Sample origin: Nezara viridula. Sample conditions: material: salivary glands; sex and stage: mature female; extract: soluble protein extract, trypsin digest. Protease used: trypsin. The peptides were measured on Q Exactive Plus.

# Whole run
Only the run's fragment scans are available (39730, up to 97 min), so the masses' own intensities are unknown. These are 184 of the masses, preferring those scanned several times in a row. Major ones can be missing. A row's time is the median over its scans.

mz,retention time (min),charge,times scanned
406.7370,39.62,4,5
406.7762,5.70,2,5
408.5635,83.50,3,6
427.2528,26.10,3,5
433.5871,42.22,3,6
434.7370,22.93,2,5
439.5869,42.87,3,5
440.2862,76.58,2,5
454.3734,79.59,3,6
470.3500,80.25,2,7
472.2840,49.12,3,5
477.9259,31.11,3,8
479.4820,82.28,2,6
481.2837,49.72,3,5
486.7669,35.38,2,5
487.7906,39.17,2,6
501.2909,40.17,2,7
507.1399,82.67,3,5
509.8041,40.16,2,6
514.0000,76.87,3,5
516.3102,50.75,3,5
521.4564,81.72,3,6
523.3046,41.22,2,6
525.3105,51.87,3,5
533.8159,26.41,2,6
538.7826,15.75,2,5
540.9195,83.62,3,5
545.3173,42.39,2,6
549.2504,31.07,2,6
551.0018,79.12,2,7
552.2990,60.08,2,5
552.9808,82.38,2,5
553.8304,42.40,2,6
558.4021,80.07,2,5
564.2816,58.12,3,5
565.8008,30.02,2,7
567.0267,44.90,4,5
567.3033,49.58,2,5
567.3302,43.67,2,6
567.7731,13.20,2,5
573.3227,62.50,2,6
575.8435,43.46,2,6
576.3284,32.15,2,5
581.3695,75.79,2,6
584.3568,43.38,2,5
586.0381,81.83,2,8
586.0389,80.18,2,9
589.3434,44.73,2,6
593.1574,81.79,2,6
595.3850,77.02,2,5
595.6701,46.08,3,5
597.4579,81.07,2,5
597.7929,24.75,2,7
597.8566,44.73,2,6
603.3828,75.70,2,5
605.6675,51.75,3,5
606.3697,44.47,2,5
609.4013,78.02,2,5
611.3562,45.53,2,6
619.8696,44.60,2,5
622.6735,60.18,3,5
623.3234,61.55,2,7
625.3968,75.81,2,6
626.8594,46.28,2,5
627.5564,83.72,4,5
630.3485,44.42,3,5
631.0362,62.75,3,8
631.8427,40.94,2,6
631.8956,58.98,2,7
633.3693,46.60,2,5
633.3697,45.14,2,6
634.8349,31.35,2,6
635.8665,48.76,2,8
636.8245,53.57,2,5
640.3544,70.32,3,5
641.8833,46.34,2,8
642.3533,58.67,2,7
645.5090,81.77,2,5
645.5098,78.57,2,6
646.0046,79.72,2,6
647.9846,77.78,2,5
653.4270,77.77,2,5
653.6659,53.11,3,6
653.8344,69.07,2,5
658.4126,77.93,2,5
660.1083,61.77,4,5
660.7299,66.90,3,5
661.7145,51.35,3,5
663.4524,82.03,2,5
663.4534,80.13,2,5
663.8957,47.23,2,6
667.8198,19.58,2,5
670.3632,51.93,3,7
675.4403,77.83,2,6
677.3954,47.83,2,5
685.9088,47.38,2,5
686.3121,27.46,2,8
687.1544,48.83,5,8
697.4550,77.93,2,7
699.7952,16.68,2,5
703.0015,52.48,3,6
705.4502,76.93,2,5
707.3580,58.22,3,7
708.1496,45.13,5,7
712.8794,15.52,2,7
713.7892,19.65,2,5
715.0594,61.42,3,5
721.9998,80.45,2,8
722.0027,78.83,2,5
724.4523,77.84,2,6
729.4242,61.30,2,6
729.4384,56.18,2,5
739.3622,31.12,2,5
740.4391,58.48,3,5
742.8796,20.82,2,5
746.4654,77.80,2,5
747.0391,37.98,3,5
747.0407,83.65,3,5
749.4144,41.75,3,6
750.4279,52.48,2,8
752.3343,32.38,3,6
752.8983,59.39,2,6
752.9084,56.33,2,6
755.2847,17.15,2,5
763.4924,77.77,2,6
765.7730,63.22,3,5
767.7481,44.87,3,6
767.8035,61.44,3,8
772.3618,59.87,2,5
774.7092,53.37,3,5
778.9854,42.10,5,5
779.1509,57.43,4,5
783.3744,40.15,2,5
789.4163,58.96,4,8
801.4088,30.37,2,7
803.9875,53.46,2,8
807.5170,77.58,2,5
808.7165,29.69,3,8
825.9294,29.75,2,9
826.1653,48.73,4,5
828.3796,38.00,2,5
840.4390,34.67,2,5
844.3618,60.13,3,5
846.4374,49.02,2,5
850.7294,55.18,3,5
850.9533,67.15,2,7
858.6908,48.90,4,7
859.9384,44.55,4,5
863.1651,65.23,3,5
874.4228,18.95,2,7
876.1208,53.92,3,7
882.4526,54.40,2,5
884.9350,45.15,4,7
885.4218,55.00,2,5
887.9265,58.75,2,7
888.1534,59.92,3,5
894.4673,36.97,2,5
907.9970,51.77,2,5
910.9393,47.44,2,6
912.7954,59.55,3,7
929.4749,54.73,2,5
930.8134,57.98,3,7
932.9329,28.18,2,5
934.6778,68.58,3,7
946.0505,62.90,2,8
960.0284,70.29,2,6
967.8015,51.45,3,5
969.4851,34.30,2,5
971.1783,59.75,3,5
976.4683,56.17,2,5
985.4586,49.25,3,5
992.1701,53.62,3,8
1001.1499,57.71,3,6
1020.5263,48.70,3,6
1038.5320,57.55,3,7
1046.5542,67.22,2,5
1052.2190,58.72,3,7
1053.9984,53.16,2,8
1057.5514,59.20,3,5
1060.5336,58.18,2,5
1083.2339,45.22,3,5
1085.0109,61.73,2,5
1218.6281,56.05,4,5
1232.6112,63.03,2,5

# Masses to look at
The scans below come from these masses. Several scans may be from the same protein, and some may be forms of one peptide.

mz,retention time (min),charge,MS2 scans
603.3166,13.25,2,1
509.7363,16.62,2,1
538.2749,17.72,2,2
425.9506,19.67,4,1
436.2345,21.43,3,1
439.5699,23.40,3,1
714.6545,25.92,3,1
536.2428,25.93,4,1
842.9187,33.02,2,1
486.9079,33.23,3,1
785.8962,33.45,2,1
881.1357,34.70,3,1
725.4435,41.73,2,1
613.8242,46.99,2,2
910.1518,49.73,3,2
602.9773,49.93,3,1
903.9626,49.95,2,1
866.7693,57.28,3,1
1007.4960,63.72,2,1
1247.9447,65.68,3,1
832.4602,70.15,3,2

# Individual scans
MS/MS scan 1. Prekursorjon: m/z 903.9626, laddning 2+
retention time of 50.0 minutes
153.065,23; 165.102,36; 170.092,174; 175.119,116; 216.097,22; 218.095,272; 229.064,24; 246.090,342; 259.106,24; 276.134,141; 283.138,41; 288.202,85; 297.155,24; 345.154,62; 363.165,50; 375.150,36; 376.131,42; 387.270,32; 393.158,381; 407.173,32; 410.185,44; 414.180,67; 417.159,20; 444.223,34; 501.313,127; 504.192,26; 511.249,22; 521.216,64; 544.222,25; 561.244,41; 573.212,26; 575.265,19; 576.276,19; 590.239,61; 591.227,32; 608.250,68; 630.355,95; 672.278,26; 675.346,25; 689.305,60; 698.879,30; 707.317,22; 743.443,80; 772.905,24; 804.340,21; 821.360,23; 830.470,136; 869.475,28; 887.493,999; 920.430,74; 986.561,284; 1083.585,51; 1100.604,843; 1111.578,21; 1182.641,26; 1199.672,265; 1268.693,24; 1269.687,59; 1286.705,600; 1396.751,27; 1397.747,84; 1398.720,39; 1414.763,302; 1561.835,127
Putative peptide: NMFQSVNVGSLENVIR (prob. 99%)
Matched peaks:
153.065,23 ?; 165.102,36 ?; 170.092,174 ?; 175.119,116 y1; 216.097,22 internal QS; 218.095,272 a2; 229.064,24 b2-NH3; 246.090,342 b2; 259.106,24 ?; 276.134,141 internal FQ; 283.138,41 ?; 288.202,85 y2; 297.155,24 ?; 345.154,62 internal FQS-H2O; 363.165,50 internal FQS; 375.150,36 b3-H2O; 376.131,42 b3-NH3; 387.270,32 y3; 393.158,381 b3; 407.173,32 internal MFQ; 410.185,44 ?; 414.180,67 ?; 417.159,20 ?; 444.223,34 ?; 501.313,127 y4; 504.192,26 b4-NH3; 511.249,22 ?; 521.216,64 b4; 544.222,25 ?; 561.244,41 ?; 573.212,26 ?; 575.265,19 ?; 576.276,19 ?; 590.239,61 b5-H2O; 591.227,32 b5-NH3; 608.250,68 b5; 630.355,95 y5; 672.278,26 ?; 675.346,25 ?; 689.305,60 b6-H2O; 698.879,30 y13-H2O²⁺; 707.317,22 b6; 743.443,80 y6; 772.905,24 y14-NH3²⁺; 804.340,21 b7-NH3; 821.360,23 b7; 830.470,136 y7; 869.475,28 y8-H2O; 887.493,999 y8; 920.430,74 b8; 986.561,284 y9; 1083.585,51 y10-NH3; 1100.604,843 y10; 1111.578,21 ?; 1182.641,26 y11-NH3; 1199.672,265 y11; 1268.693,24 y12-H2O; 1269.687,59 y12-NH3; 1286.705,600 y12; 1396.751,27 y13-H2O; 1397.747,84 y13-NH3; 1398.720,39 ?; 1414.763,302 y13; 1561.835,127 y14

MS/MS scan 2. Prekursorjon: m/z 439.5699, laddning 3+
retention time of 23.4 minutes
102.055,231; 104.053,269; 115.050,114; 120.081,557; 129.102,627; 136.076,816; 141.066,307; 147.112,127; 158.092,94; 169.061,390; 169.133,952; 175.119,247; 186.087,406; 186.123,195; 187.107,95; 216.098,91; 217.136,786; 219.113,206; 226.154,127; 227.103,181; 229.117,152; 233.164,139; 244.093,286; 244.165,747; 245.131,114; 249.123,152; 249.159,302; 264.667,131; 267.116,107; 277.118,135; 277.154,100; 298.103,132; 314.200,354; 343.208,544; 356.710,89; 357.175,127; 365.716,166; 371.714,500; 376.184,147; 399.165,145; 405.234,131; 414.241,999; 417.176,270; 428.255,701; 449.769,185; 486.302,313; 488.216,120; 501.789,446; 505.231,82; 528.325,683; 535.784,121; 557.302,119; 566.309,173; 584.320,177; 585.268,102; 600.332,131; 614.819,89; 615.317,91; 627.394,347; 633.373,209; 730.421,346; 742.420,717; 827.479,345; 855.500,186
Putative peptide: ANEFIDVGKPAR (prob. 99%)
Matched peaks:
102.055,231 imm E; 104.053,269 ?; 115.050,114 ?; 120.081,557 imm F; 129.102,627 ?; 136.076,816 ?; 141.066,307 ?; 147.112,127 ?; 158.092,94 a2; 169.061,390 b2-NH3; 169.133,952 ?; 175.119,247 y1; 186.087,406 b2; 186.123,195 ?; 187.107,95 ?; 216.098,91 ?; 217.136,786 ?; 219.113,206 ?; 226.154,127 ?; 227.103,181 ?; 229.117,152 ?; 233.164,139 ?; 244.093,286 ?; 244.165,747 ?; 245.131,114 ?; 249.123,152 ?; 249.159,302 ?; 264.667,131 y5²⁺; 267.116,107 ?; 277.118,135 ?; 277.154,100 ?; 298.103,132 b3-NH3; 314.200,354 y6²⁺; 343.208,544 y3; 356.710,89 ?; 357.175,127 ?; 365.716,166 ?; 371.714,500 y7²⁺; 376.184,147 internal FID; 399.165,145 ?; 405.234,131 ?; 414.241,999 ?; 417.176,270 ?; 428.255,701 y8²⁺; 449.769,185 ?; 486.302,313 ?; 488.216,120 ?; 501.789,446 y9²⁺; 505.231,82 internal EFID; 528.325,683 y5; 535.784,121 ?; 557.302,119 y10-H2O²⁺; 566.309,173 y10²⁺; 584.320,177 ?; 585.268,102 ?; 600.332,131 ?; 614.819,89 y11-NH3²⁺; 615.317,91 y11-NH3²⁺ 13C; 627.394,347 y6; 633.373,209 ?; 730.421,346 ?; 742.420,717 y7; 827.479,345 ?; 855.500,186 y8
Probably mixed in: LMGGEPPFGGKPK [z=3] - y1 147.112, y2 244.165, b2 245.131, y5 486.302, b5 488.216, b6 585.268, y6 633.373, y7 730.421, y8 827.479

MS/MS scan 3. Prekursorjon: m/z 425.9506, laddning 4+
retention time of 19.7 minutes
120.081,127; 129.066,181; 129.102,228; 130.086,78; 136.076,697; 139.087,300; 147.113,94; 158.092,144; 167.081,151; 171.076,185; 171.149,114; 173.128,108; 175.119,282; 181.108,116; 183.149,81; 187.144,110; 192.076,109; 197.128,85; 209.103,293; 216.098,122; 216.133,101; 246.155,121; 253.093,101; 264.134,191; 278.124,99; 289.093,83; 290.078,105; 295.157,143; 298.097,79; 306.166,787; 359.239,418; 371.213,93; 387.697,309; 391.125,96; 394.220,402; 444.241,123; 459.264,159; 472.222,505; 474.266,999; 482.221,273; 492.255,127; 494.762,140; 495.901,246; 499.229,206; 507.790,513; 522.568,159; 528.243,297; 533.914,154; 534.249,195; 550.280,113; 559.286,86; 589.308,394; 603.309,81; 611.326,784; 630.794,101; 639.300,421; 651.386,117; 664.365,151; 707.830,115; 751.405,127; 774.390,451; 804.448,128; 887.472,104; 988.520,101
Putative peptide: TNAHC(+57.02)ETLYHDIAR (prob. 99%)
Matched peaks:
120.081,127 ?; 129.066,181 ?; 129.102,228 ?; 130.086,78 ?; 136.076,697 imm Y; 139.087,300 ?; 147.113,94 ?; 158.092,144 y1-NH3; 167.081,151 ?; 171.076,185 ?; 171.149,114 ?; 173.128,108 ?; 175.119,282 y1; 181.108,116 internal AH-CO; 183.149,81 ?; 187.144,110 ?; 192.076,109 ?; 197.128,85 ?; 209.103,293 internal AH; 216.098,122 b2; 216.133,101 ?; 246.155,121 y2; 253.093,101 internal HD; 264.134,191 ?; 278.124,99 ?; 289.093,83 ?; 290.078,105 internal C(+57.02)E; 295.157,143 ?; 298.097,79 internal HC(+57.02); 306.166,787 y5²⁺; 359.239,418 y3; 371.213,93 ?; 387.697,309 y6²⁺; 391.125,96 internal C(+57.02)ET; 394.220,402 ?; 444.241,123 y7²⁺; 459.264,159 ?; 472.222,505 y11³⁺; 474.266,999 y4; 482.221,273 ?; 492.255,127 ?; 494.762,140 y8²⁺; 495.901,246 y12³⁺; 499.229,206 ?; 507.790,513 ?; 522.568,159 ?; 528.243,297 ?; 533.914,154 y13³⁺; 534.249,195 y13³⁺ 13C; 550.280,113 y9-H2O²⁺; 559.286,86 y9²⁺; 589.308,394 ?; 603.309,81 ?; 611.326,784 y5; 630.794,101 ?; 639.300,421 y10²⁺; 651.386,117 ?; 664.365,151 ?; 707.830,115 y11²⁺; 751.405,127 ?; 774.390,451 y6; 804.448,128 ?; 887.472,104 y7; 988.520,101 y8

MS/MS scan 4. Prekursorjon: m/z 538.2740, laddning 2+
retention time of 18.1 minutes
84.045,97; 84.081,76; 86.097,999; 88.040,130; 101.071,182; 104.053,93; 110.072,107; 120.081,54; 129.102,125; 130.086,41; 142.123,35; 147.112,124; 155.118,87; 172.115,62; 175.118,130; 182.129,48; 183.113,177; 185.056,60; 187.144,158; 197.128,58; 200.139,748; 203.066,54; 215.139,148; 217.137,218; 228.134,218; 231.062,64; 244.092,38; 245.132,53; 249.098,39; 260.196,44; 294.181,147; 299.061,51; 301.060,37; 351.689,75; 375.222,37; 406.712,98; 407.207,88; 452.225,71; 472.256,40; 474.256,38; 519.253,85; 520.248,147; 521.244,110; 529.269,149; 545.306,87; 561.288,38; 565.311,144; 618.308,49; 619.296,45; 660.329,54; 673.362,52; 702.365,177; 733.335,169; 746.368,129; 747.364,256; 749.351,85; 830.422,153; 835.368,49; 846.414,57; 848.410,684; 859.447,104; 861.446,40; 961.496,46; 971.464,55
Putative peptide: NITSDELQR (prob. 90%)
Matched peaks:
84.045,97 imm E-H2O; 84.081,76 ?; 86.097,999 imm L/I; 88.040,130 imm D; 101.071,182 imm Q; 104.053,93 ?; 110.072,107 ?; 120.081,54 ?; 129.102,125 ?; 130.086,41 ?; 142.123,35 ?; 147.112,124 ?; 155.118,87 ?; 172.115,62 ?; 175.118,130 y1; 182.129,48 ?; 183.113,177 ?; 185.056,60 internal SD-H2O; 187.144,158 ?; 197.128,58 ?; 200.139,748 a2; 203.066,54 internal SD; 215.139,148 ?; 217.137,218 ?; 228.134,218 b2; 231.062,64 ?; 244.092,38 ?; 245.132,53 ?; 249.098,39 ?; 260.196,44 ?; 294.181,147 ?; 299.061,51 ?; 301.060,37 ?; 351.689,75 ?; 375.222,37 ?; 406.712,98 ?; 407.207,88 ?; 452.225,71 ?; 472.256,40 ?; 474.256,38 ?; 519.253,85 ?; 520.248,147 ?; 521.244,110 ?; 529.269,149 prec-H2O²⁺; 545.306,87 y4; 561.288,38 ?; 565.311,144 ?; 618.308,49 ?; 619.296,45 ?; 660.329,54 y5; 673.362,52 ?; 702.365,177 ?; 733.335,169 ?; 746.368,129 ?; 747.364,256 y6; 749.351,85 ?; 830.422,153 ?; 835.368,49 ?; 846.414,57 ?; 848.410,684 y7; 859.447,104 ?; 861.446,40 ?; 961.496,46 y8; 971.464,55 ?
Probably mixed in: ITIGQSPTEK [z=2] - y1 147.112, b2 215.139, y4 474.256, y5 561.288, y7 746.368, y8 859.447

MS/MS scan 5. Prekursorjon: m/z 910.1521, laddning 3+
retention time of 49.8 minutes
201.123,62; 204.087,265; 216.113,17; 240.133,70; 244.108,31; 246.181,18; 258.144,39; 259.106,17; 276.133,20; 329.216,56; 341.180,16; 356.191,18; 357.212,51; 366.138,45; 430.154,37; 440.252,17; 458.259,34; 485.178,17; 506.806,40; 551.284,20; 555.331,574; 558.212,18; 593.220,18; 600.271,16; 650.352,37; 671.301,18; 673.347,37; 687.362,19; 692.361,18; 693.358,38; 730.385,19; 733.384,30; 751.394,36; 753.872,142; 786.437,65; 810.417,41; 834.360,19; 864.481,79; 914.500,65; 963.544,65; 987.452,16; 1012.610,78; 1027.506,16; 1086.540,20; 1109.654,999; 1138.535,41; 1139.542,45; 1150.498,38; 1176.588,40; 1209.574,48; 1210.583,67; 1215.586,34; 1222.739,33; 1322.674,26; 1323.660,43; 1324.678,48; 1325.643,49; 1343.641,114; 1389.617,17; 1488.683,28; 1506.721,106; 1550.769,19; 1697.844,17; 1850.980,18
Putative peptide: VSAVTSQLQGDEQYIPPLQDVTLVK (prob. 99%)
Matched peaks:
201.123,62 internal VT; 204.087,265 ?; 216.113,17 ?; 240.133,70 b3-H2O; 244.108,31 ?; 246.181,18 y2; 258.144,39 b3; 259.106,17 ?; 276.133,20 ?; 329.216,56 a4; 341.180,16 ?; 356.191,18 ?; 357.212,51 b4; 366.138,45 ?; 430.154,37 internal QGDE; 440.252,17 b5-H2O; 458.259,34 b5; 485.178,17 ?; 506.806,40 y9²⁺; 551.284,20 internal PPLQD; 555.331,574 y10²⁺; 558.212,18 ?; 593.220,18 ?; 600.271,16 ?; 650.352,37 internal PPLQDV; 671.301,18 ?; 673.347,37 b7; 687.362,19 ?; 692.361,18 ?; 693.358,38 ?; 730.385,19 ?; 733.384,30 ?; 751.394,36 ?; 753.872,142 ?; 786.437,65 b8; 810.417,41 ?; 834.360,19 ?; 864.481,79 ?; 914.500,65 b9; 963.544,65 ?; 987.452,16 ?; 1012.610,78 y9; 1027.506,16 ?; 1086.540,20 b11; 1109.654,999 y10; 1138.535,41 ?; 1139.542,45 ?; 1150.498,38 ?; 1176.588,40 ?; 1209.574,48 ?; 1210.583,67 ?; 1215.586,34 b12; 1222.739,33 y11; 1322.674,26 ?; 1323.660,43 ?; 1324.678,48 ?; 1325.643,49 b13-H2O; 1343.641,114 b13; 1389.617,17 ?; 1488.683,28 b14-H2O; 1506.721,106 b14; 1550.769,19 ?; 1697.844,17 ?; 1850.980,18 ?

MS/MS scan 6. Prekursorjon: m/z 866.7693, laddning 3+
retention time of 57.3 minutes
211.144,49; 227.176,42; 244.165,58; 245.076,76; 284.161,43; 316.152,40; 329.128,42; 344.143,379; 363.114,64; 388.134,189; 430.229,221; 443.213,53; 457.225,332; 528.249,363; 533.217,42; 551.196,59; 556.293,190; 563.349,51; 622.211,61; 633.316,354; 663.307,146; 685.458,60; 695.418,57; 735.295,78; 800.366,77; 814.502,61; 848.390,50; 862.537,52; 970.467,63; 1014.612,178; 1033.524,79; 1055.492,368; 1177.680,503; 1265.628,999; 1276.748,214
Putative peptide: MAC(+57.02)C(+57.02)VLLATLSIPLPSAHPEFDR (prob. 90%)
Matched peaks:
211.144,49 internal IP; 227.176,42 internal LL; 244.165,58 ?; 245.076,76 ?; 284.161,43 ?; 316.152,40 ?; 329.128,42 ?; 344.143,379 ?; 363.114,64 b3; 388.134,189 ?; 430.229,221 ?; 443.213,53 ?; 457.225,332 ?; 528.249,363 y9²⁺; 533.217,42 internal C(+57.02)C(+57.02)VL; 551.196,59 ?; 556.293,190 ?; 563.349,51 ?; 622.211,61 b5; 633.316,354 y11²⁺; 663.307,146 y5; 685.458,60 ?; 695.418,57 ?; 735.295,78 b6; 800.366,77 y6; 814.502,61 ?; 848.390,50 b7; 862.537,52 ?; 970.467,63 ?; 1014.612,178 ?; 1033.524,79 ?; 1055.492,368 y9; 1177.680,503 ?; 1265.628,999 y11; 1276.748,214 ?

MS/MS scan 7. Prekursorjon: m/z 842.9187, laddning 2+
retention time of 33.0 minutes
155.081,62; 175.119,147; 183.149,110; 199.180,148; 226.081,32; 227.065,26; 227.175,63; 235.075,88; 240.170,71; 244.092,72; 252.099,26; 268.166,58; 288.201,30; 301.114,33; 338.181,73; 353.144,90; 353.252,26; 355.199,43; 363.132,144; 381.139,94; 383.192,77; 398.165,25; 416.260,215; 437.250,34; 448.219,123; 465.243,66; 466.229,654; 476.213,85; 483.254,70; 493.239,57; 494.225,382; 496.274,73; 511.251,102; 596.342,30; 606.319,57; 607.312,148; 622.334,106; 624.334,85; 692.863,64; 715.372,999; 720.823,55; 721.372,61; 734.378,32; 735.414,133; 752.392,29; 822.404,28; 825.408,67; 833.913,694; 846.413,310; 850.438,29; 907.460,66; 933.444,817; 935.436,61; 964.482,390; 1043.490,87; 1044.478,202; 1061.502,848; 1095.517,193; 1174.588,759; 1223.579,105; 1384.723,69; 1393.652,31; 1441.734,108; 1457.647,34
Putative peptide: QDGPILQSMPSDQLR (prob. 99%)
Matched peaks:
155.081,62 internal GP; 175.119,147 y1; 183.149,110 ?; 199.180,148 internal IL-CO; 226.081,32 b2-H2O; 227.065,26 b2-NH3; 227.175,63 internal IL; 235.075,88 ?; 240.170,71 ?; 244.092,72 b2; 252.099,26 ?; 268.166,58 internal GPI; 288.201,30 y2; 301.114,33 b3; 338.181,73 ?; 353.144,90 ?; 353.252,26 ?; 355.199,43 ?; 363.132,144 ?; 381.139,94 b4-NH3; 383.192,77 internal DGPI; 398.165,25 b4; 416.260,215 y3; 437.250,34 ?; 448.219,123 ?; 465.243,66 ?; 466.229,654 ?; 476.213,85 ?; 483.254,70 a5; 493.239,57 b5-H2O; 494.225,382 b5-NH3; 496.274,73 ?; 511.251,102 b5; 596.342,30 a6; 606.319,57 b6-H2O; 607.312,148 b6-NH3; 622.334,106 ?; 624.334,85 b6; 692.863,64 y12²⁺; 715.372,999 y6; 720.823,55 ?; 721.372,61 y13²⁺; 734.378,32 b7-H2O; 735.414,133 ?; 752.392,29 b7; 822.404,28 b8-NH3; 825.408,67 ?; 833.913,694 prec-H2O²⁺; 846.413,310 y7; 850.438,29 ?; 907.460,66 ?; 933.444,817 y8; 935.436,61 ?; 964.482,390 ?; 1043.490,87 y9-H2O; 1044.478,202 y9-NH3; 1061.502,848 y9; 1095.517,193 ?; 1174.588,759 y10; 1223.579,105 ?; 1384.723,69 y12; 1393.652,31 ?; 1441.734,108 y13; 1457.647,34 ?

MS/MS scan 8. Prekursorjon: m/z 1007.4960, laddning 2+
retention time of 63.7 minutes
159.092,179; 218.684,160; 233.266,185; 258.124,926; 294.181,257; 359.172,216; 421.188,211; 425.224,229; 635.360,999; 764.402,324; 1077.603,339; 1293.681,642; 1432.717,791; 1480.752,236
Putative peptide: WAYNWSESLLEPIMFK (prob. 99%)
Matched peaks:
159.092,179 imm W; 218.684,160 ?; 233.266,185 ?; 258.124,926 b2; 294.181,257 y2; 359.172,216 ?; 421.188,211 b3; 425.224,229 y3; 635.360,999 y5; 764.402,324 y6; 1077.603,339 y9; 1293.681,642 y11; 1432.717,791 ?; 1480.752,236 ?

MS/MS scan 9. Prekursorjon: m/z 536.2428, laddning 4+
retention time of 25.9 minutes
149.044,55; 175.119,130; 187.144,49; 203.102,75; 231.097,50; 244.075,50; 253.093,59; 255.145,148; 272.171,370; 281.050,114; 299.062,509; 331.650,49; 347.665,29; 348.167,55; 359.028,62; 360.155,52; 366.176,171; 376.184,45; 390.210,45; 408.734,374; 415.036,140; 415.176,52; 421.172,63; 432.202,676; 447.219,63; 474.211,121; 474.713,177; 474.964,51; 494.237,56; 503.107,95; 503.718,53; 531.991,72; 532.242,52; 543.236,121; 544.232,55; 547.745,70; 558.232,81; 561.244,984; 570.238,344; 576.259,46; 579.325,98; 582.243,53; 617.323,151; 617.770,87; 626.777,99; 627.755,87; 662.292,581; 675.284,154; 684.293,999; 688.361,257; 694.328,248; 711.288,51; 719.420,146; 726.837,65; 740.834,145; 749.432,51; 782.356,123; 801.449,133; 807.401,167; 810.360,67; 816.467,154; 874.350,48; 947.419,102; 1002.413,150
Putative peptide: IDHGAGC(+57.02)VHFGTDLTEC(+57.02)PR (prob. 99%)
Matched peaks:
149.044,55 ?; 175.119,130 y1; 187.144,49 ?; 203.102,75 internal TE-CO; 231.097,50 internal TE; 244.075,50 ?; 253.093,59 internal DH; 255.145,148 y2-NH3; 272.171,370 y2; 281.050,114 ?; 299.062,509 ?; 331.650,49 y5²⁺; 347.665,29 ?; 348.167,55 b3-H2O; 359.028,62 ?; 360.155,52 ?; 366.176,171 b3; 376.184,45 ?; 390.210,45 ?; 408.734,374 ?; 415.036,140 ?; 415.176,52 y3-NH3; 421.172,63 internal FGTD; 432.202,676 y3; 447.219,63 ?; 474.211,121 b9²⁺; 474.713,177 ?; 474.964,51 ?; 494.237,56 b5; 503.107,95 ?; 503.718,53 ?; 531.991,72 prec-NH3⁴⁺; 532.242,52 prec-NH3⁴⁺ 13C; 543.236,121 y4-H2O; 544.232,55 internal C(+57.02)VHF; 547.745,70 b10²⁺; 558.232,81 ?; 561.244,984 y4; 570.238,344 ?; 576.259,46 b11²⁺; 579.325,98 ?; 582.243,53 ?; 617.323,151 ?; 617.770,87 b12-H2O²⁺; 626.777,99 b12²⁺; 627.755,87 ?; 662.292,581 y5; 675.284,154 b13-H2O²⁺; 684.293,999 b13²⁺; 688.361,257 ?; 694.328,248 ?; 711.288,51 b7; 719.420,146 ?; 726.837,65 ?; 740.834,145 b14²⁺; 749.432,51 ?; 782.356,123 b15-H2O²⁺; 801.449,133 ?; 807.401,167 ?; 810.360,67 b8; 816.467,154 ?; 874.350,48 ?; 947.419,102 b9; 1002.413,150 ?

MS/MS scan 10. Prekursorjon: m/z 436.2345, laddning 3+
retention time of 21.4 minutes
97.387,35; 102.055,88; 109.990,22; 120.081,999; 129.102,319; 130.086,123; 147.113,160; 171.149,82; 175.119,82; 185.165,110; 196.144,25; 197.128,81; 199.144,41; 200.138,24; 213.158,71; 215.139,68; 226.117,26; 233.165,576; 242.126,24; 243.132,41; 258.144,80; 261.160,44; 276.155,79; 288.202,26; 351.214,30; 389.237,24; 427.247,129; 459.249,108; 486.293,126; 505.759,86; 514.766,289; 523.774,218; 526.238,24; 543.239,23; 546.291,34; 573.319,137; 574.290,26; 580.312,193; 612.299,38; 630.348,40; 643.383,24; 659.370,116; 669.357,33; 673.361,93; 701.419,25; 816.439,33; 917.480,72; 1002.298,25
Putative peptide: FIETDKSPLEK (prob. 99%)
Matched peaks:
97.387,35 ?; 102.055,88 imm E; 109.990,22 ?; 120.081,999 imm F; 129.102,319 y1-H2O; 130.086,123 y1-NH3; 147.113,160 y1; 171.149,82 ?; 175.119,82 ?; 185.165,110 ?; 196.144,25 ?; 197.128,81 ?; 199.144,41 ?; 200.138,24 ?; 213.158,71 ?; 215.139,68 internal IE-CO; 226.117,26 ?; 233.165,576 a2; 242.126,24 ?; 243.132,41 internal IE; 258.144,80 y2-H2O; 261.160,44 b2; 276.155,79 y2; 288.202,26 ?; 351.214,30 y6²⁺; 389.237,24 y3; 427.247,129 ?; 459.249,108 y8²⁺; 486.293,126 y4; 505.759,86 ?; 514.766,289 y9-H2O²⁺; 523.774,218 y9²⁺; 526.238,24 ?; 543.239,23 ?; 546.291,34 ?; 573.319,137 y5; 574.290,26 ?; 580.312,193 y10²⁺; 612.299,38 ?; 630.348,40 ?; 643.383,24 ?; 659.370,116 ?; 669.357,33 ?; 673.361,93 ?; 701.419,25 y6; 816.439,33 y7; 917.480,72 y8; 1002.298,25 ?

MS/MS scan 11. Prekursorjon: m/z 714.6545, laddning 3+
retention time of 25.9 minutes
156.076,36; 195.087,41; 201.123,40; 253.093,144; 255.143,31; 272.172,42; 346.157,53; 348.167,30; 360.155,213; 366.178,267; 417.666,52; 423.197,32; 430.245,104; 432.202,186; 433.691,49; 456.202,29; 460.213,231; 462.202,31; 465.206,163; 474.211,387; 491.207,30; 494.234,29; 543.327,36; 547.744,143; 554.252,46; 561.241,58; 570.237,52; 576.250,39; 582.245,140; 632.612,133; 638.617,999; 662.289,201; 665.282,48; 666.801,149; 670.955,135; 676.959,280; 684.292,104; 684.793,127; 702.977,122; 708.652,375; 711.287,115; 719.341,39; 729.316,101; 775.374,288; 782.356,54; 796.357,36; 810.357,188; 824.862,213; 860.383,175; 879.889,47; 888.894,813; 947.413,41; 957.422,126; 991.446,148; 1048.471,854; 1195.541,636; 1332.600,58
Same neutral mass as scan 9, at another charge and at about the same time. Shared peaks include that scan's b9²⁺, b10²⁺, b11²⁺, b13²⁺, y2, y3, y4 and y5.
Putative peptide: IDHGAGC(+57.02)VHFGTDLTEC(+57.02)PR (prob. 99%)
Matched peaks:
156.076,36 ?; 195.087,41 internal HG; 201.123,40 a2; 253.093,144 internal DH; 255.143,31 y2-NH3; 272.172,42 y2; 346.157,53 ?; 348.167,30 b3-H2O; 360.155,213 ?; 366.178,267 b3; 417.666,52 ?; 423.197,32 b4; 430.245,104 ?; 432.202,186 y3; 433.691,49 ?; 456.202,29 ?; 460.213,231 ?; 462.202,31 ?; 465.206,163 b9-H2O²⁺; 474.211,387 b9²⁺; 491.207,30 ?; 494.234,29 b5; 543.327,36 ?; 547.744,143 b10²⁺; 554.252,46 ?; 561.241,58 y4; 570.237,52 ?; 576.250,39 b11²⁺; 582.245,140 ?; 632.612,133 ?; 638.617,999 y17³⁺; 662.289,201 y5; 665.282,48 ?; 666.801,149 y11²⁺; 670.955,135 ?; 676.959,280 y18³⁺; 684.292,104 b13²⁺; 684.793,127 b13²⁺ 13C; 702.977,122 ?; 708.652,375 prec-H2O³⁺; 711.287,115 b7; 719.341,39 ?; 729.316,101 ?; 775.374,288 y6; 782.356,54 b15-H2O²⁺; 796.357,36 y13²⁺; 810.357,188 b8; 824.862,213 y14²⁺; 860.383,175 y15²⁺; 879.889,47 y16-H2O²⁺; 888.894,813 y16²⁺; 947.413,41 b9; 957.422,126 y17²⁺; 991.446,148 y8; 1048.471,854 y9; 1195.541,636 y10; 1332.600,58 y11

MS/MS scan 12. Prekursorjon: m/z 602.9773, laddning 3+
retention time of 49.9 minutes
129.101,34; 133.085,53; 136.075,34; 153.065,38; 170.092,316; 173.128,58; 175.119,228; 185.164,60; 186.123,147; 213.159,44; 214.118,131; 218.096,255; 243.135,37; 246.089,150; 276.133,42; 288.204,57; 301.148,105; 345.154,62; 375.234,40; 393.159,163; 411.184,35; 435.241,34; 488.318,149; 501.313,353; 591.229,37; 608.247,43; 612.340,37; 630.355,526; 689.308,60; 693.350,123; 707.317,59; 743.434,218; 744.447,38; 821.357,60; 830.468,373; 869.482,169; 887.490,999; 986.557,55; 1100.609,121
The same neutral mass as scan 1, at another charge and at about the same time. Recurring here: scan 1's y2, y4, y5, y6, y7, y8, y9 and y10.
Putative peptide: NMFQSVNVGSLENVIR (prob. 99%)
Matched peaks:
129.101,34 ?; 133.085,53 ?; 136.075,34 ?; 153.065,38 ?; 170.092,316 ?; 173.128,58 ?; 175.119,228 y1; 185.164,60 internal VI-CO; 186.123,147 internal VN-CO; 213.159,44 internal VI; 214.118,131 internal VN; 218.096,255 a2; 243.135,37 internal LE; 246.089,150 b2; 276.133,42 internal FQ; 288.204,57 y2; 301.148,105 internal SVN; 345.154,62 ?; 375.234,40 ?; 393.159,163 b3; 411.184,35 ?; 435.241,34 y8-H2O²⁺; 488.318,149 ?; 501.313,353 y4; 591.229,37 b5-NH3; 608.247,43 b5; 612.340,37 y5-H2O; 630.355,526 y5; 689.308,60 b6-H2O; 693.350,123 ?; 707.317,59 b6; 743.434,218 y6; 744.447,38 ?; 821.357,60 b7; 830.468,373 y7; 869.482,169 y8-H2O; 887.490,999 y8; 986.557,55 y9; 1100.609,121 y10

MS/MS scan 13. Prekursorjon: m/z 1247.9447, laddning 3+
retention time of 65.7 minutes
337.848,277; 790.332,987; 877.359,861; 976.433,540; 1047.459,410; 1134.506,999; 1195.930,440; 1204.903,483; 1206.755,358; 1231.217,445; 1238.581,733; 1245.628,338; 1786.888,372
Putative peptide: EQSQQAVVDIDDLDNLATPESILLSAVSGEDAQDR (prob. 60%)
Matched peaks:
337.848,277 ?; 790.332,987 y7; 877.359,861 y8; 976.433,540 y9; 1047.459,410 y10; 1134.506,999 y11; 1195.930,440 ?; 1204.903,483 ?; 1206.755,358 ?; 1231.217,445 ?; 1238.581,733 ?; 1245.628,338 ?; 1786.888,372 y17

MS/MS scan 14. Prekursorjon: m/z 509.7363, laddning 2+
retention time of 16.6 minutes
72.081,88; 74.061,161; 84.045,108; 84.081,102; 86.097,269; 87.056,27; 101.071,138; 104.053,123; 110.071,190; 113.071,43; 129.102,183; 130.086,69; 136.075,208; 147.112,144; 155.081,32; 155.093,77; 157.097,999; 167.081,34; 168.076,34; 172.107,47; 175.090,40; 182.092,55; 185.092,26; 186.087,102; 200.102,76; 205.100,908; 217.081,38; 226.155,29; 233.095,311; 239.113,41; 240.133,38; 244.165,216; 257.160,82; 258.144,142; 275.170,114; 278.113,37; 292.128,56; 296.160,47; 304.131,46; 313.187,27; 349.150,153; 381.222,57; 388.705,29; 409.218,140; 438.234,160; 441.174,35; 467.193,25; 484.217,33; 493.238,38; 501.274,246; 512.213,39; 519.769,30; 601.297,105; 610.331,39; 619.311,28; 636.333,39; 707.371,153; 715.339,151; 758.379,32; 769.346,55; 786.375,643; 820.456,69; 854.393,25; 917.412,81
Putative peptide: TMANYYQK (prob. 99%)
Matched peaks:
72.081,88 ?; 74.061,161 a1; 84.045,108 imm Q-NH3; 84.081,102 imm K-NH3; 86.097,269 ?; 87.056,27 imm N; 101.071,138 imm Q; 104.053,123 imm M; 110.071,190 ?; 113.071,43 ?; 129.102,183 y1-H2O; 130.086,69 y1-NH3; 136.075,208 imm Y; 147.112,144 y1; 155.081,32 ?; 155.093,77 ?; 157.097,999 ?; 167.081,34 ?; 168.076,34 ?; 172.107,47 ?; 175.090,40 ?; 182.092,55 ?; 185.092,26 ?; 186.087,102 internal AN; 200.102,76 ?; 205.100,908 a2; 217.081,38 ?; 226.155,29 ?; 233.095,311 b2; 239.113,41 ?; 240.133,38 ?; 244.165,216 ?; 257.160,82 y2-H2O; 258.144,142 y2-NH3; 275.170,114 y2; 278.113,37 internal NY; 292.128,56 internal YQ; 296.160,47 ?; 304.131,46 b3; 313.187,27 ?; 349.150,153 internal ANY; 381.222,57 ?; 388.705,29 ?; 409.218,140 ?; 438.234,160 y3; 441.174,35 internal NYY; 467.193,25 ?; 484.217,33 ?; 493.238,38 ?; 501.274,246 ?; 512.213,39 internal ANYY; 519.769,30 ?; 601.297,105 y4; 610.331,39 ?; 619.311,28 ?; 636.333,39 ?; 707.371,153 ?; 715.339,151 y5; 758.379,32 ?; 769.346,55 y6-NH3; 786.375,643 y6; 820.456,69 ?; 854.393,25 ?; 917.412,81 y7
Probably mixed in: QAIAQTYPK [z=2] - b2 200.102, y2 244.165, b3 313.187, y5 636.333, y6 707.371, y7 820.456

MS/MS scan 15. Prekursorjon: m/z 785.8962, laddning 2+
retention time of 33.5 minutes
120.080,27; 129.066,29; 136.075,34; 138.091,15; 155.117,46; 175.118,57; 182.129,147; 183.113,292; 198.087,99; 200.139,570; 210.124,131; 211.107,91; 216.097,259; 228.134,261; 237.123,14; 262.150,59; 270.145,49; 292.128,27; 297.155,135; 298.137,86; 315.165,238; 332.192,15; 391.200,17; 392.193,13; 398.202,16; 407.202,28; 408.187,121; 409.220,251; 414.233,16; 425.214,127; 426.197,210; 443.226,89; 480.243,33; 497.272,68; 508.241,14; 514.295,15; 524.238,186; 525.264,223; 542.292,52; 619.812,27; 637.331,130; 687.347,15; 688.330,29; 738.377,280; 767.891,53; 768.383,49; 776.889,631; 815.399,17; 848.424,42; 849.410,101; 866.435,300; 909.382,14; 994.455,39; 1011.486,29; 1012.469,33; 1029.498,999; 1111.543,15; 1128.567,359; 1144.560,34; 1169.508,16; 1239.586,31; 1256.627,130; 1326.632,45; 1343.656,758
Putative peptide: QVSQVYQTIDFSR (prob. 99%)
Matched peaks:
120.080,27 imm F; 129.066,29 ?; 136.075,34 imm Y; 138.091,15 ?; 155.117,46 ?; 175.118,57 y1; 182.129,147 ?; 183.113,292 ?; 198.087,99 internal SQ-H2O; 200.139,570 a2; 210.124,131 b2-H2O; 211.107,91 b2-NH3; 216.097,259 internal SQ; 228.134,261 b2; 237.123,14 ?; 262.150,59 y2; 270.145,49 ?; 292.128,27 internal YQ; 297.155,135 b3-H2O; 298.137,86 b3-NH3; 315.165,238 b3; 332.192,15 ?; 391.200,17 internal QVY; 392.193,13 y3-NH3; 398.202,16 ?; 407.202,28 ?; 408.187,121 ?; 409.220,251 y3; 414.233,16 internal VSQV; 425.214,127 b4-H2O; 426.197,210 b4-NH3; 443.226,89 b4; 480.243,33 ?; 497.272,68 ?; 508.241,14 ?; 514.295,15 a5; 524.238,186 ?; 525.264,223 b5-NH3; 542.292,52 b5; 619.812,27 y10-H2O²⁺; 637.331,130 y5; 687.347,15 b6-H2O; 688.330,29 b6-NH3; 738.377,280 y6; 767.891,53 ?; 768.383,49 ?; 776.889,631 prec-H2O²⁺; 815.399,17 b7-H2O; 848.424,42 y7-H2O; 849.410,101 y7-NH3; 866.435,300 y7; 909.382,14 ?; 994.455,39 ?; 1011.486,29 y8-H2O; 1012.469,33 y8-NH3; 1029.498,999 y8; 1111.543,15 y9-NH3; 1128.567,359 y9; 1144.560,34 b10-H2O; 1169.508,16 ?; 1239.586,31 ?; 1256.627,130 y10; 1326.632,45 y11-NH3; 1343.656,758 y11

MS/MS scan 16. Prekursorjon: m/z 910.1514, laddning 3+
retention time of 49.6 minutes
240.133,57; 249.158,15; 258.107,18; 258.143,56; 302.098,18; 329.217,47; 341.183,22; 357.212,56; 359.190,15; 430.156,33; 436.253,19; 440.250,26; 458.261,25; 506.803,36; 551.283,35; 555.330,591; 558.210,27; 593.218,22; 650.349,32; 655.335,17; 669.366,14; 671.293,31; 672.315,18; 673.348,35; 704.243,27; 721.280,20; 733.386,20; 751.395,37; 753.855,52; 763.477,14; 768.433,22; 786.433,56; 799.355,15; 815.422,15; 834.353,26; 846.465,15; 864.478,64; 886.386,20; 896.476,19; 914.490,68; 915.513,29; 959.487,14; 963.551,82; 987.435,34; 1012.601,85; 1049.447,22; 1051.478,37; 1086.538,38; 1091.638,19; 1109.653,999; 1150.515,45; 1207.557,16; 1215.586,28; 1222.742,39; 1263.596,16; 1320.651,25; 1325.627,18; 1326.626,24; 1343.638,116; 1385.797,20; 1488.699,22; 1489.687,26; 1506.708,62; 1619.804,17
The same precursor as scan 5 and at about the same time. Recurring here: that scan's b12, b13, b14, y9, y9²⁺, y10, y10²⁺ and y11.
Putative peptide: VSAVTSQLQGDEQYIPPLQDVTLVK (prob. 99%)
Matched peaks:
240.133,57 b3-H2O; 249.158,15 ?; 258.107,18 internal EQ; 258.143,56 b3; 302.098,18 internal GDE; 329.217,47 a4; 341.183,22 ?; 357.212,56 b4; 359.190,15 internal SAVT; 430.156,33 internal QGDE; 436.253,19 internal PPLQ; 440.250,26 b5-H2O; 458.261,25 b5; 506.803,36 y9²⁺; 551.283,35 internal PPLQD; 555.330,591 y10²⁺; 558.210,27 ?; 593.218,22 ?; 650.349,32 internal PPLQDV; 655.335,17 b7-H2O; 669.366,14 ?; 671.293,31 ?; 672.315,18 ?; 673.348,35 b7; 704.243,27 ?; 721.280,20 ?; 733.386,20 ?; 751.395,37 ?; 753.855,52 ?; 763.477,14 ?; 768.433,22 ?; 786.433,56 b8; 799.355,15 ?; 815.422,15 ?; 834.353,26 ?; 846.465,15 ?; 864.478,64 ?; 886.386,20 ?; 896.476,19 b9-H2O; 914.490,68 b9; 915.513,29 ?; 959.487,14 ?; 963.551,82 ?; 987.435,34 ?; 1012.601,85 y9; 1049.447,22 ?; 1051.478,37 ?; 1086.538,38 b11; 1091.638,19 y10-H2O; 1109.653,999 y10; 1150.515,45 ?; 1207.557,16 ?; 1215.586,28 b12; 1222.742,39 y11; 1263.596,16 ?; 1320.651,25 ?; 1325.627,18 b13-H2O; 1326.626,24 b13-NH3; 1343.638,116 b13; 1385.797,20 y12; 1488.699,22 b14-H2O; 1489.687,26 b14-NH3; 1506.708,62 b14; 1619.804,17 b15

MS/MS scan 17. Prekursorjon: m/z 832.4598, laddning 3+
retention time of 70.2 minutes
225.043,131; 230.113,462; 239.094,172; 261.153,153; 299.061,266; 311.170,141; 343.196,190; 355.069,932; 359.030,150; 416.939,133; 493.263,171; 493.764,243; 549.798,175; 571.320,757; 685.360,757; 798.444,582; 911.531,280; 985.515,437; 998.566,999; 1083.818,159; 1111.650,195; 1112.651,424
Putative peptide: TQLINMANVLQSAISIINPNVNK (prob. 90%)
Matched peaks:
225.043,131 ?; 230.113,462 b2; 239.094,172 ?; 261.153,153 y2; 299.061,266 ?; 311.170,141 internal PNV; 343.196,190 b3; 355.069,932 ?; 359.030,150 ?; 416.939,133 ?; 493.263,171 ?; 493.764,243 ?; 549.798,175 ?; 571.320,757 y5; 685.360,757 y6; 798.444,582 y7; 911.531,280 y8; 985.515,437 b9; 998.566,999 y9; 1083.818,159 ?; 1111.650,195 y10; 1112.651,424 ?

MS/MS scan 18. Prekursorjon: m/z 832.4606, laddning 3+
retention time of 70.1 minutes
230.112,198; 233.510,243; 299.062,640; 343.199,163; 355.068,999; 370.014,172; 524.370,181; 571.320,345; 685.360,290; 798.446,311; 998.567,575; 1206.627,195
The same precursor as scan 17 and at about the same time. The peaks in common include that scan's b2, b3, y5, y6, y7 and y9.
Putative peptide: TQLINMANVLQSAISIINPNVNK (prob. 90%)
Matched peaks:
230.112,198 b2; 233.510,243 ?; 299.062,640 ?; 343.199,163 b3; 355.068,999 ?; 370.014,172 ?; 524.370,181 ?; 571.320,345 y5; 685.360,290 y6; 798.446,311 y7; 998.567,575 y9; 1206.627,195 ?

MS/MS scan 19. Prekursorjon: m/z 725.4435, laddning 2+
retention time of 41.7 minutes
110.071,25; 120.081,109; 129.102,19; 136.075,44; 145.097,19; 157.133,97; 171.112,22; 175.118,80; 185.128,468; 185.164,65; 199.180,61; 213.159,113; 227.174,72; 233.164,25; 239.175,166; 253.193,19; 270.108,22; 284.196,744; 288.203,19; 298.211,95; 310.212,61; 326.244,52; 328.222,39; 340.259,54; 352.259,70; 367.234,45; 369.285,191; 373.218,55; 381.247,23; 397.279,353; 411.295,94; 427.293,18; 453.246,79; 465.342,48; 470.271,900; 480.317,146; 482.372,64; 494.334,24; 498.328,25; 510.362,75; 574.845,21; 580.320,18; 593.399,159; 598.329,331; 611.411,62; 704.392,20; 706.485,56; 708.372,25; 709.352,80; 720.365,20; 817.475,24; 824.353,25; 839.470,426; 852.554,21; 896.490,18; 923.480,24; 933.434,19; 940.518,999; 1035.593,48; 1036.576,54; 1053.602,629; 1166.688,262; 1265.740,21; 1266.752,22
Putative peptide: LAVLLTLQQPPTR (prob. 99%)
Matched peaks:
110.071,25 ?; 120.081,109 ?; 129.102,19 ?; 136.075,44 ?; 145.097,19 ?; 157.133,97 a2; 171.112,22 internal AV; 175.118,80 y1; 185.128,468 b2; 185.164,65 internal VL-CO; 199.180,61 internal LL-CO; 213.159,113 internal VL; 227.174,72 internal LL; 233.164,25 ?; 239.175,166 ?; 253.193,19 ?; 270.108,22 ?; 284.196,744 b3; 288.203,19 ?; 298.211,95 ?; 310.212,61 internal LLT-H2O; 326.244,52 internal VLL; 328.222,39 internal LLT; 340.259,54 ?; 352.259,70 ?; 367.234,45 ?; 369.285,191 a4; 373.218,55 y3; 381.247,23 ?; 397.279,353 b4; 411.295,94 ?; 427.293,18 internal VLLT; 453.246,79 y4-NH3; 465.342,48 ?; 470.271,900 y4; 480.317,146 ?; 482.372,64 a5; 494.334,24 ?; 498.328,25 ?; 510.362,75 b5; 574.845,21 y10-H2O²⁺; 580.320,18 y5-H2O; 593.399,159 b6-H2O; 598.329,331 y5; 611.411,62 b6; 704.392,20 ?; 706.485,56 b7-H2O; 708.372,25 y6-H2O; 709.352,80 ?; 720.365,20 ?; 817.475,24 ?; 824.353,25 ?; 839.470,426 y7; 852.554,21 b8; 896.490,18 ?; 923.480,24 ?; 933.434,19 ?; 940.518,999 y8; 1035.593,48 y9-H2O; 1036.576,54 y9-NH3; 1053.602,629 y9; 1166.688,262 y10; 1265.740,21 ?; 1266.752,22 ?

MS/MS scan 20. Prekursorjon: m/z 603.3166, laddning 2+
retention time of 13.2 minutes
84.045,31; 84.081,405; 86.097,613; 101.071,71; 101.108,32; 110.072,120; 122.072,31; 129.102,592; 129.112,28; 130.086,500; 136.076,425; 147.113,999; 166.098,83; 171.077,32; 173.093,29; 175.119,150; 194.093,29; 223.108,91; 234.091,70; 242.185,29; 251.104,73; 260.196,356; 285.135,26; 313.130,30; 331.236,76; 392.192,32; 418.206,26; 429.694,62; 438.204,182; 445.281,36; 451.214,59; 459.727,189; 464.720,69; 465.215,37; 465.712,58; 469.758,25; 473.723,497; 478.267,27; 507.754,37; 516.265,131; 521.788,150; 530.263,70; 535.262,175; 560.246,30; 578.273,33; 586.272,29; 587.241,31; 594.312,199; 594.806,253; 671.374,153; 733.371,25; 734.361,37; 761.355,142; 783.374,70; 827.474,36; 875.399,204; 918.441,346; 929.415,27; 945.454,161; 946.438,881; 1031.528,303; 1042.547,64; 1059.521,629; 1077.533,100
Putative peptide: YSQRPENALK (prob. 99%)
Matched peaks:
84.045,31 imm E-H2O; 84.081,405 imm K-NH3; 86.097,613 imm L/I; 101.071,71 imm Q; 101.108,32 imm K; 110.072,120 ?; 122.072,31 ?; 129.102,592 y1-H2O; 129.112,28 ?; 130.086,500 y1-NH3; 136.076,425 imm Y; 147.113,999 y1; 166.098,83 ?; 171.077,32 ?; 173.093,29 ?; 175.119,150 ?; 194.093,29 ?; 223.108,91 a2; 234.091,70 ?; 242.185,29 y2-H2O; 251.104,73 b2; 260.196,356 y2; 285.135,26 ?; 313.130,30 ?; 331.236,76 y3; 392.192,32 ?; 418.206,26 ?; 429.694,62 b7-NH3²⁺; 438.204,182 b7²⁺; 445.281,36 y4; 451.214,59 ?; 459.727,189 ?; 464.720,69 b8-H2O²⁺; 465.215,37 b8-NH3²⁺; 465.712,58 ?; 469.758,25 y8-NH3²⁺; 473.723,497 b8²⁺; 478.267,27 y8²⁺; 507.754,37 ?; 516.265,131 ?; 521.788,150 y9²⁺; 530.263,70 b9²⁺; 535.262,175 b4; 560.246,30 ?; 578.273,33 ?; 586.272,29 ?; 587.241,31 ?; 594.312,199 prec-H2O²⁺; 594.806,253 prec-NH3²⁺; 671.374,153 y6; 733.371,25 ?; 734.361,37 ?; 761.355,142 b6; 783.374,70 ?; 827.474,36 y7; 875.399,204 b7; 918.441,346 a8; 929.415,27 b8-NH3; 945.454,161 ?; 946.438,881 b8; 1031.528,303 a9; 1042.547,64 ?; 1059.521,629 b9; 1077.533,100 ?

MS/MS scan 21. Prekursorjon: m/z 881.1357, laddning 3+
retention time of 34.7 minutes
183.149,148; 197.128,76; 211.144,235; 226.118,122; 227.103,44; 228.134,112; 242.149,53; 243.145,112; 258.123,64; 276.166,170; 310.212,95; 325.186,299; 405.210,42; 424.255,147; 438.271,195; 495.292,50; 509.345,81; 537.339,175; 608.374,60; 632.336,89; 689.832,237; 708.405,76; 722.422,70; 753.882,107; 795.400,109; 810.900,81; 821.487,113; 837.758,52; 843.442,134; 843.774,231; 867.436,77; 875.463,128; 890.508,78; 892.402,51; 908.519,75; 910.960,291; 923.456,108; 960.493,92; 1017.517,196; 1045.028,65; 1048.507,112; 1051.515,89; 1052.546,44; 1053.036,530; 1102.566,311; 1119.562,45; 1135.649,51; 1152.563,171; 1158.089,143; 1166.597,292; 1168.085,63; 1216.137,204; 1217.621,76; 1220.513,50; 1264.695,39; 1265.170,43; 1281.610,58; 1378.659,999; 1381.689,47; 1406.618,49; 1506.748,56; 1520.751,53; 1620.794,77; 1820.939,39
Putative peptide: LPVQVANVSLNKPETQQYNLETR (prob. 99%)
Matched peaks:
183.149,148 a2; 197.128,76 internal PV; 211.144,235 b2; 226.118,122 ?; 227.103,44 internal PE; 228.134,112 internal VQ; 242.149,53 ?; 243.145,112 internal NK; 258.123,64 ?; 276.166,170 y2; 310.212,95 b3; 325.186,299 internal PVQ; 405.210,42 y3; 424.255,147 internal PVQV; 438.271,195 b4; 495.292,50 internal PVQVA; 509.345,81 a5; 537.339,175 b5; 608.374,60 b6; 632.336,89 y5; 689.832,237 y11²⁺; 708.405,76 ?; 722.422,70 b7; 753.882,107 y12²⁺; 795.400,109 y6; 810.900,81 y13²⁺; 821.487,113 b8; 837.758,52 ?; 843.442,134 y22³⁺; 843.774,231 y22³⁺ 13C; 867.436,77 y14²⁺; 875.463,128 prec-NH3³⁺; 890.508,78 b9-H2O; 892.402,51 ?; 908.519,75 b9; 910.960,291 y15²⁺; 923.456,108 y7; 960.493,92 y16²⁺; 1017.517,196 y17²⁺; 1045.028,65 ?; 1048.507,112 ?; 1051.515,89 y8; 1052.546,44 ?; 1053.036,530 y18²⁺; 1102.566,311 y19²⁺; 1119.562,45 ?; 1135.649,51 b11; 1152.563,171 y9; 1158.089,143 y20-NH3²⁺; 1166.597,292 y20²⁺; 1168.085,63 ?; 1216.137,204 y21²⁺; 1217.621,76 ?; 1220.513,50 ?; 1264.695,39 ?; 1265.170,43 ?; 1281.610,58 y10; 1378.659,999 y11; 1381.689,47 ?; 1406.618,49 ?; 1506.748,56 y12; 1520.751,53 ?; 1620.794,77 y13; 1820.939,39 ?

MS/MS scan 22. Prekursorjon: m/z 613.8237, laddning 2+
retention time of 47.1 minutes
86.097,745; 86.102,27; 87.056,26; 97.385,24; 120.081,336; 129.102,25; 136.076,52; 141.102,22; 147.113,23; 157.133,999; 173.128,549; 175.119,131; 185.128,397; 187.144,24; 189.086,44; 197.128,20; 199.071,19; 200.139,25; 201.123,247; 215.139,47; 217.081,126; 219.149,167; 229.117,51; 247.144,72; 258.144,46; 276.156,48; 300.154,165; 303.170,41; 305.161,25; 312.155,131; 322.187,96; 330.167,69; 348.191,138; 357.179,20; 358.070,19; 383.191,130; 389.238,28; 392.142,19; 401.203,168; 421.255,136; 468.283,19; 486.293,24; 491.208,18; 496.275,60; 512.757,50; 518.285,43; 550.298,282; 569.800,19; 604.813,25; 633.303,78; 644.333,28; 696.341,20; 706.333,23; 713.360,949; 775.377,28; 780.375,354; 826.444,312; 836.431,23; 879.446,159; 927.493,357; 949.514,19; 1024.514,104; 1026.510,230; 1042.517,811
Putative peptide: ALDTLYEVFR (prob. 99%)
Matched peaks:
86.097,745 imm L/I; 86.102,27 ?; 87.056,26 ?; 97.385,24 ?; 120.081,336 imm F; 129.102,25 ?; 136.076,52 imm Y; 141.102,22 ?; 147.113,23 ?; 157.133,999 a2; 173.128,549 ?; 175.119,131 y1; 185.128,397 b2; 187.144,24 internal TL-CO; 189.086,44 internal DT-CO; 197.128,20 internal TL-H2O; 199.071,19 internal DT-H2O; 200.139,25 ?; 201.123,247 internal LD-CO; 215.139,47 internal TL; 217.081,126 internal DT; 219.149,167 internal VF-CO; 229.117,51 internal LD; 247.144,72 internal VF; 258.144,46 ?; 276.156,48 ?; 300.154,165 b3; 303.170,41 ?; 305.161,25 y2-NH3; 312.155,131 internal LDT-H2O; 322.187,96 y2; 330.167,69 internal LDT; 348.191,138 ?; 357.179,20 ?; 358.070,19 ?; 383.191,130 b4-H2O; 389.238,28 ?; 392.142,19 ?; 401.203,168 b4; 421.255,136 y3; 468.283,19 ?; 486.293,24 ?; 491.208,18 ?; 496.275,60 b5-H2O; 512.757,50 y8-H2O²⁺; 518.285,43 ?; 550.298,282 y4; 569.800,19 ?; 604.813,25 prec-H2O²⁺; 633.303,78 ?; 644.333,28 ?; 696.341,20 ?; 706.333,23 ?; 713.360,949 y5; 775.377,28 ?; 780.375,354 ?; 826.444,312 y6; 836.431,23 ?; 879.446,159 ?; 927.493,357 y7; 949.514,19 ?; 1024.514,104 y8-H2O; 1026.510,230 ?; 1042.517,811 y8

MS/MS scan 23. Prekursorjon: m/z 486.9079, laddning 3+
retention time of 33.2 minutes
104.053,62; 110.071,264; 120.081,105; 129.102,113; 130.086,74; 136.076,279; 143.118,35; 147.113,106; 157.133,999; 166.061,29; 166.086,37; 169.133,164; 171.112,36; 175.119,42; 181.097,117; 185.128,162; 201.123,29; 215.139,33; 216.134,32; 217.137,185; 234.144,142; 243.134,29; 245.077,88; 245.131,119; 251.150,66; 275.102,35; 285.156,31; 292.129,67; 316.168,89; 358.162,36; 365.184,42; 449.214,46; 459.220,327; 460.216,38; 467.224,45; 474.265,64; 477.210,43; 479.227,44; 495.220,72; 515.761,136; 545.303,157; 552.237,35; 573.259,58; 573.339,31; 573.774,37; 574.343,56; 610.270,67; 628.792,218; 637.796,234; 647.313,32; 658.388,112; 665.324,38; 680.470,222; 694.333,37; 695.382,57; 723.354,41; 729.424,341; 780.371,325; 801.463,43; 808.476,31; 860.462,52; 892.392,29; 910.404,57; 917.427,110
Putative peptide: AIEDIHGLMNMSK (prob. 99%)
Matched peaks:
104.053,62 imm M; 110.071,264 imm H; 120.081,105 ?; 129.102,113 y1-H2O; 130.086,74 y1-NH3; 136.076,279 ?; 143.118,35 internal GL-CO; 147.113,106 y1; 157.133,999 a2; 166.061,29 ?; 166.086,37 ?; 169.133,164 ?; 171.112,36 internal GL; 175.119,42 ?; 181.097,117 ?; 185.128,162 b2; 201.123,29 ?; 215.139,33 internal IE-CO; 216.134,32 y2-H2O; 217.137,185 internal LM-CO; 234.144,142 y2; 243.134,29 internal IE; 245.077,88 internal ED; 245.131,119 internal LM; 251.150,66 internal IH; 275.102,35 ?; 285.156,31 ?; 292.129,67 ?; 316.168,89 ?; 358.162,36 internal IED; 365.184,42 y3; 449.214,46 ?; 459.220,327 y8²⁺; 460.216,38 ?; 467.224,45 ?; 474.265,64 ?; 477.210,43 ?; 479.227,44 y4; 495.220,72 internal EDIH; 515.761,136 y9²⁺; 545.303,157 ?; 552.237,35 ?; 573.259,58 ?; 573.339,31 ?; 573.774,37 ?; 574.343,56 ?; 610.270,67 y5; 628.792,218 y11-H2O²⁺; 637.796,234 y11²⁺; 647.313,32 ?; 658.388,112 ?; 665.324,38 ?; 680.470,222 ?; 694.333,37 y12²⁺; 695.382,57 ?; 723.354,41 y6; 729.424,341 ?; 780.371,325 y7; 801.463,43 ?; 808.476,31 ?; 860.462,52 ?; 892.392,29 ?; 910.404,57 ?; 917.427,110 y8

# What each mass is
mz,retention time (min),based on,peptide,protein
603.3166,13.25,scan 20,YSQRPENALK,Eukaryotic translation initiation factor 3 subunit A (A0A9P0HMB6)
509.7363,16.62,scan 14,TMANYYQK,Eukaryotic translation initiation factor 3 subunit A (A0A9P0HMB6)
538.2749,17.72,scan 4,NITSDELQR,Eukaryotic translation initiation factor 3 subunit A (A0A9P0HMB6)
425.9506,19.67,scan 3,TNAHC(+57.02)ETLYHDIAR,Eukaryotic translation initiation factor 3 subunit A (A0A9P0HMB6)
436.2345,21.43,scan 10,FIETDKSPLEK,Eukaryotic translation initiation factor 3 subunit A (A0A9P0HMB6)
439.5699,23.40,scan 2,ANEFIDVGKPAR,Eukaryotic translation initiation factor 3 subunit A (A0A9P0HMB6)
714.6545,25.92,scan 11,IDHGAGC(+57.02)VHFGTDLTEC(+57.02)PR,Eukaryotic translation initiation factor 3 subunit A (A0A9P0HMB6)
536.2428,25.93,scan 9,IDHGAGC(+57.02)VHFGTDLTEC(+57.02)PR,Eukaryotic translation initiation factor 3 subunit A (A0A9P0HMB6)
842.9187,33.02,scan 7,QDGPILQSMPSDQLR,Eukaryotic translation initiation factor 3 subunit A (A0A9P0HMB6)
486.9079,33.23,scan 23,AIEDIHGLMNMSK,Eukaryotic translation initiation factor 3 subunit A (A0A9P0HMB6)
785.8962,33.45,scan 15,QVSQVYQTIDFSR,Eukaryotic translation initiation factor 3 subunit A (A0A9P0HMB6)
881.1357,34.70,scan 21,LPVQVANVSLNKPETQQYNLETR,Eukaryotic translation initiation factor 3 subunit A (A0A9P0HMB6)
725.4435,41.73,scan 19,LAVLLTLQQPPTR,Eukaryotic translation initiation factor 3 subunit A (A0A9P0HMB6)
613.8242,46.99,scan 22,ALDTLYEVFR,Eukaryotic translation initiation factor 3 subunit A (A0A9P0HMB6)
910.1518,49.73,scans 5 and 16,VSAVTSQLQGDEQYIPPLQDVTLVK,Eukaryotic translation initiation factor 3 subunit A (A0A9P0HMB6)
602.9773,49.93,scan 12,NMFQSVNVGSLENVIR,Eukaryotic translation initiation factor 3 subunit A (A0A9P0HMB6)
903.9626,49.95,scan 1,NMFQSVNVGSLENVIR,Eukaryotic translation initiation factor 3 subunit A (A0A9P0HMB6)
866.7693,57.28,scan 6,MAC(+57.02)C(+57.02)VLLATLSIPLPSAHPEFDR,Eukaryotic translation initiation factor 3 subunit A (A0A9P0HMB6)
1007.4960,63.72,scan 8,WAYNWSESLLEPIMFK,Eukaryotic translation initiation factor 3 subunit A (A0A9P0HMB6)
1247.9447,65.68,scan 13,EQSQQAVVDIDDLDNLATPESILLSAVSGEDAQDR (uncertain),"Eukaryotic translation initiation factor 3 subunit A (A0A9P0HMB6), if the peptide is right"
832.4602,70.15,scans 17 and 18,TQLINMANVLQSAISIINPNVNK,Eukaryotic translation initiation factor 3 subunit A (A0A9P0HMB6)

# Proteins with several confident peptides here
- Scans 1, 2, 3, 4, 5, 6, 7, 8, 9, 10, 11, 12, 14, 15, 16, 17, 18, 19, 20, 21, 22 and 23: 18 peptides of Eukaryotic translation initiation factor 3 subunit A (NEZAVI_LOCUS12718, A0A9P0HMB6). These scans cover residues 4-13, 15-36, 40-55, 78-93, 168-181, 213-235, 254-266, 273-280, 311-353, 357-369, 409-433, 437-449, 479-497 and 501-538 of its 1173 residues. Scan 13 may belong here too.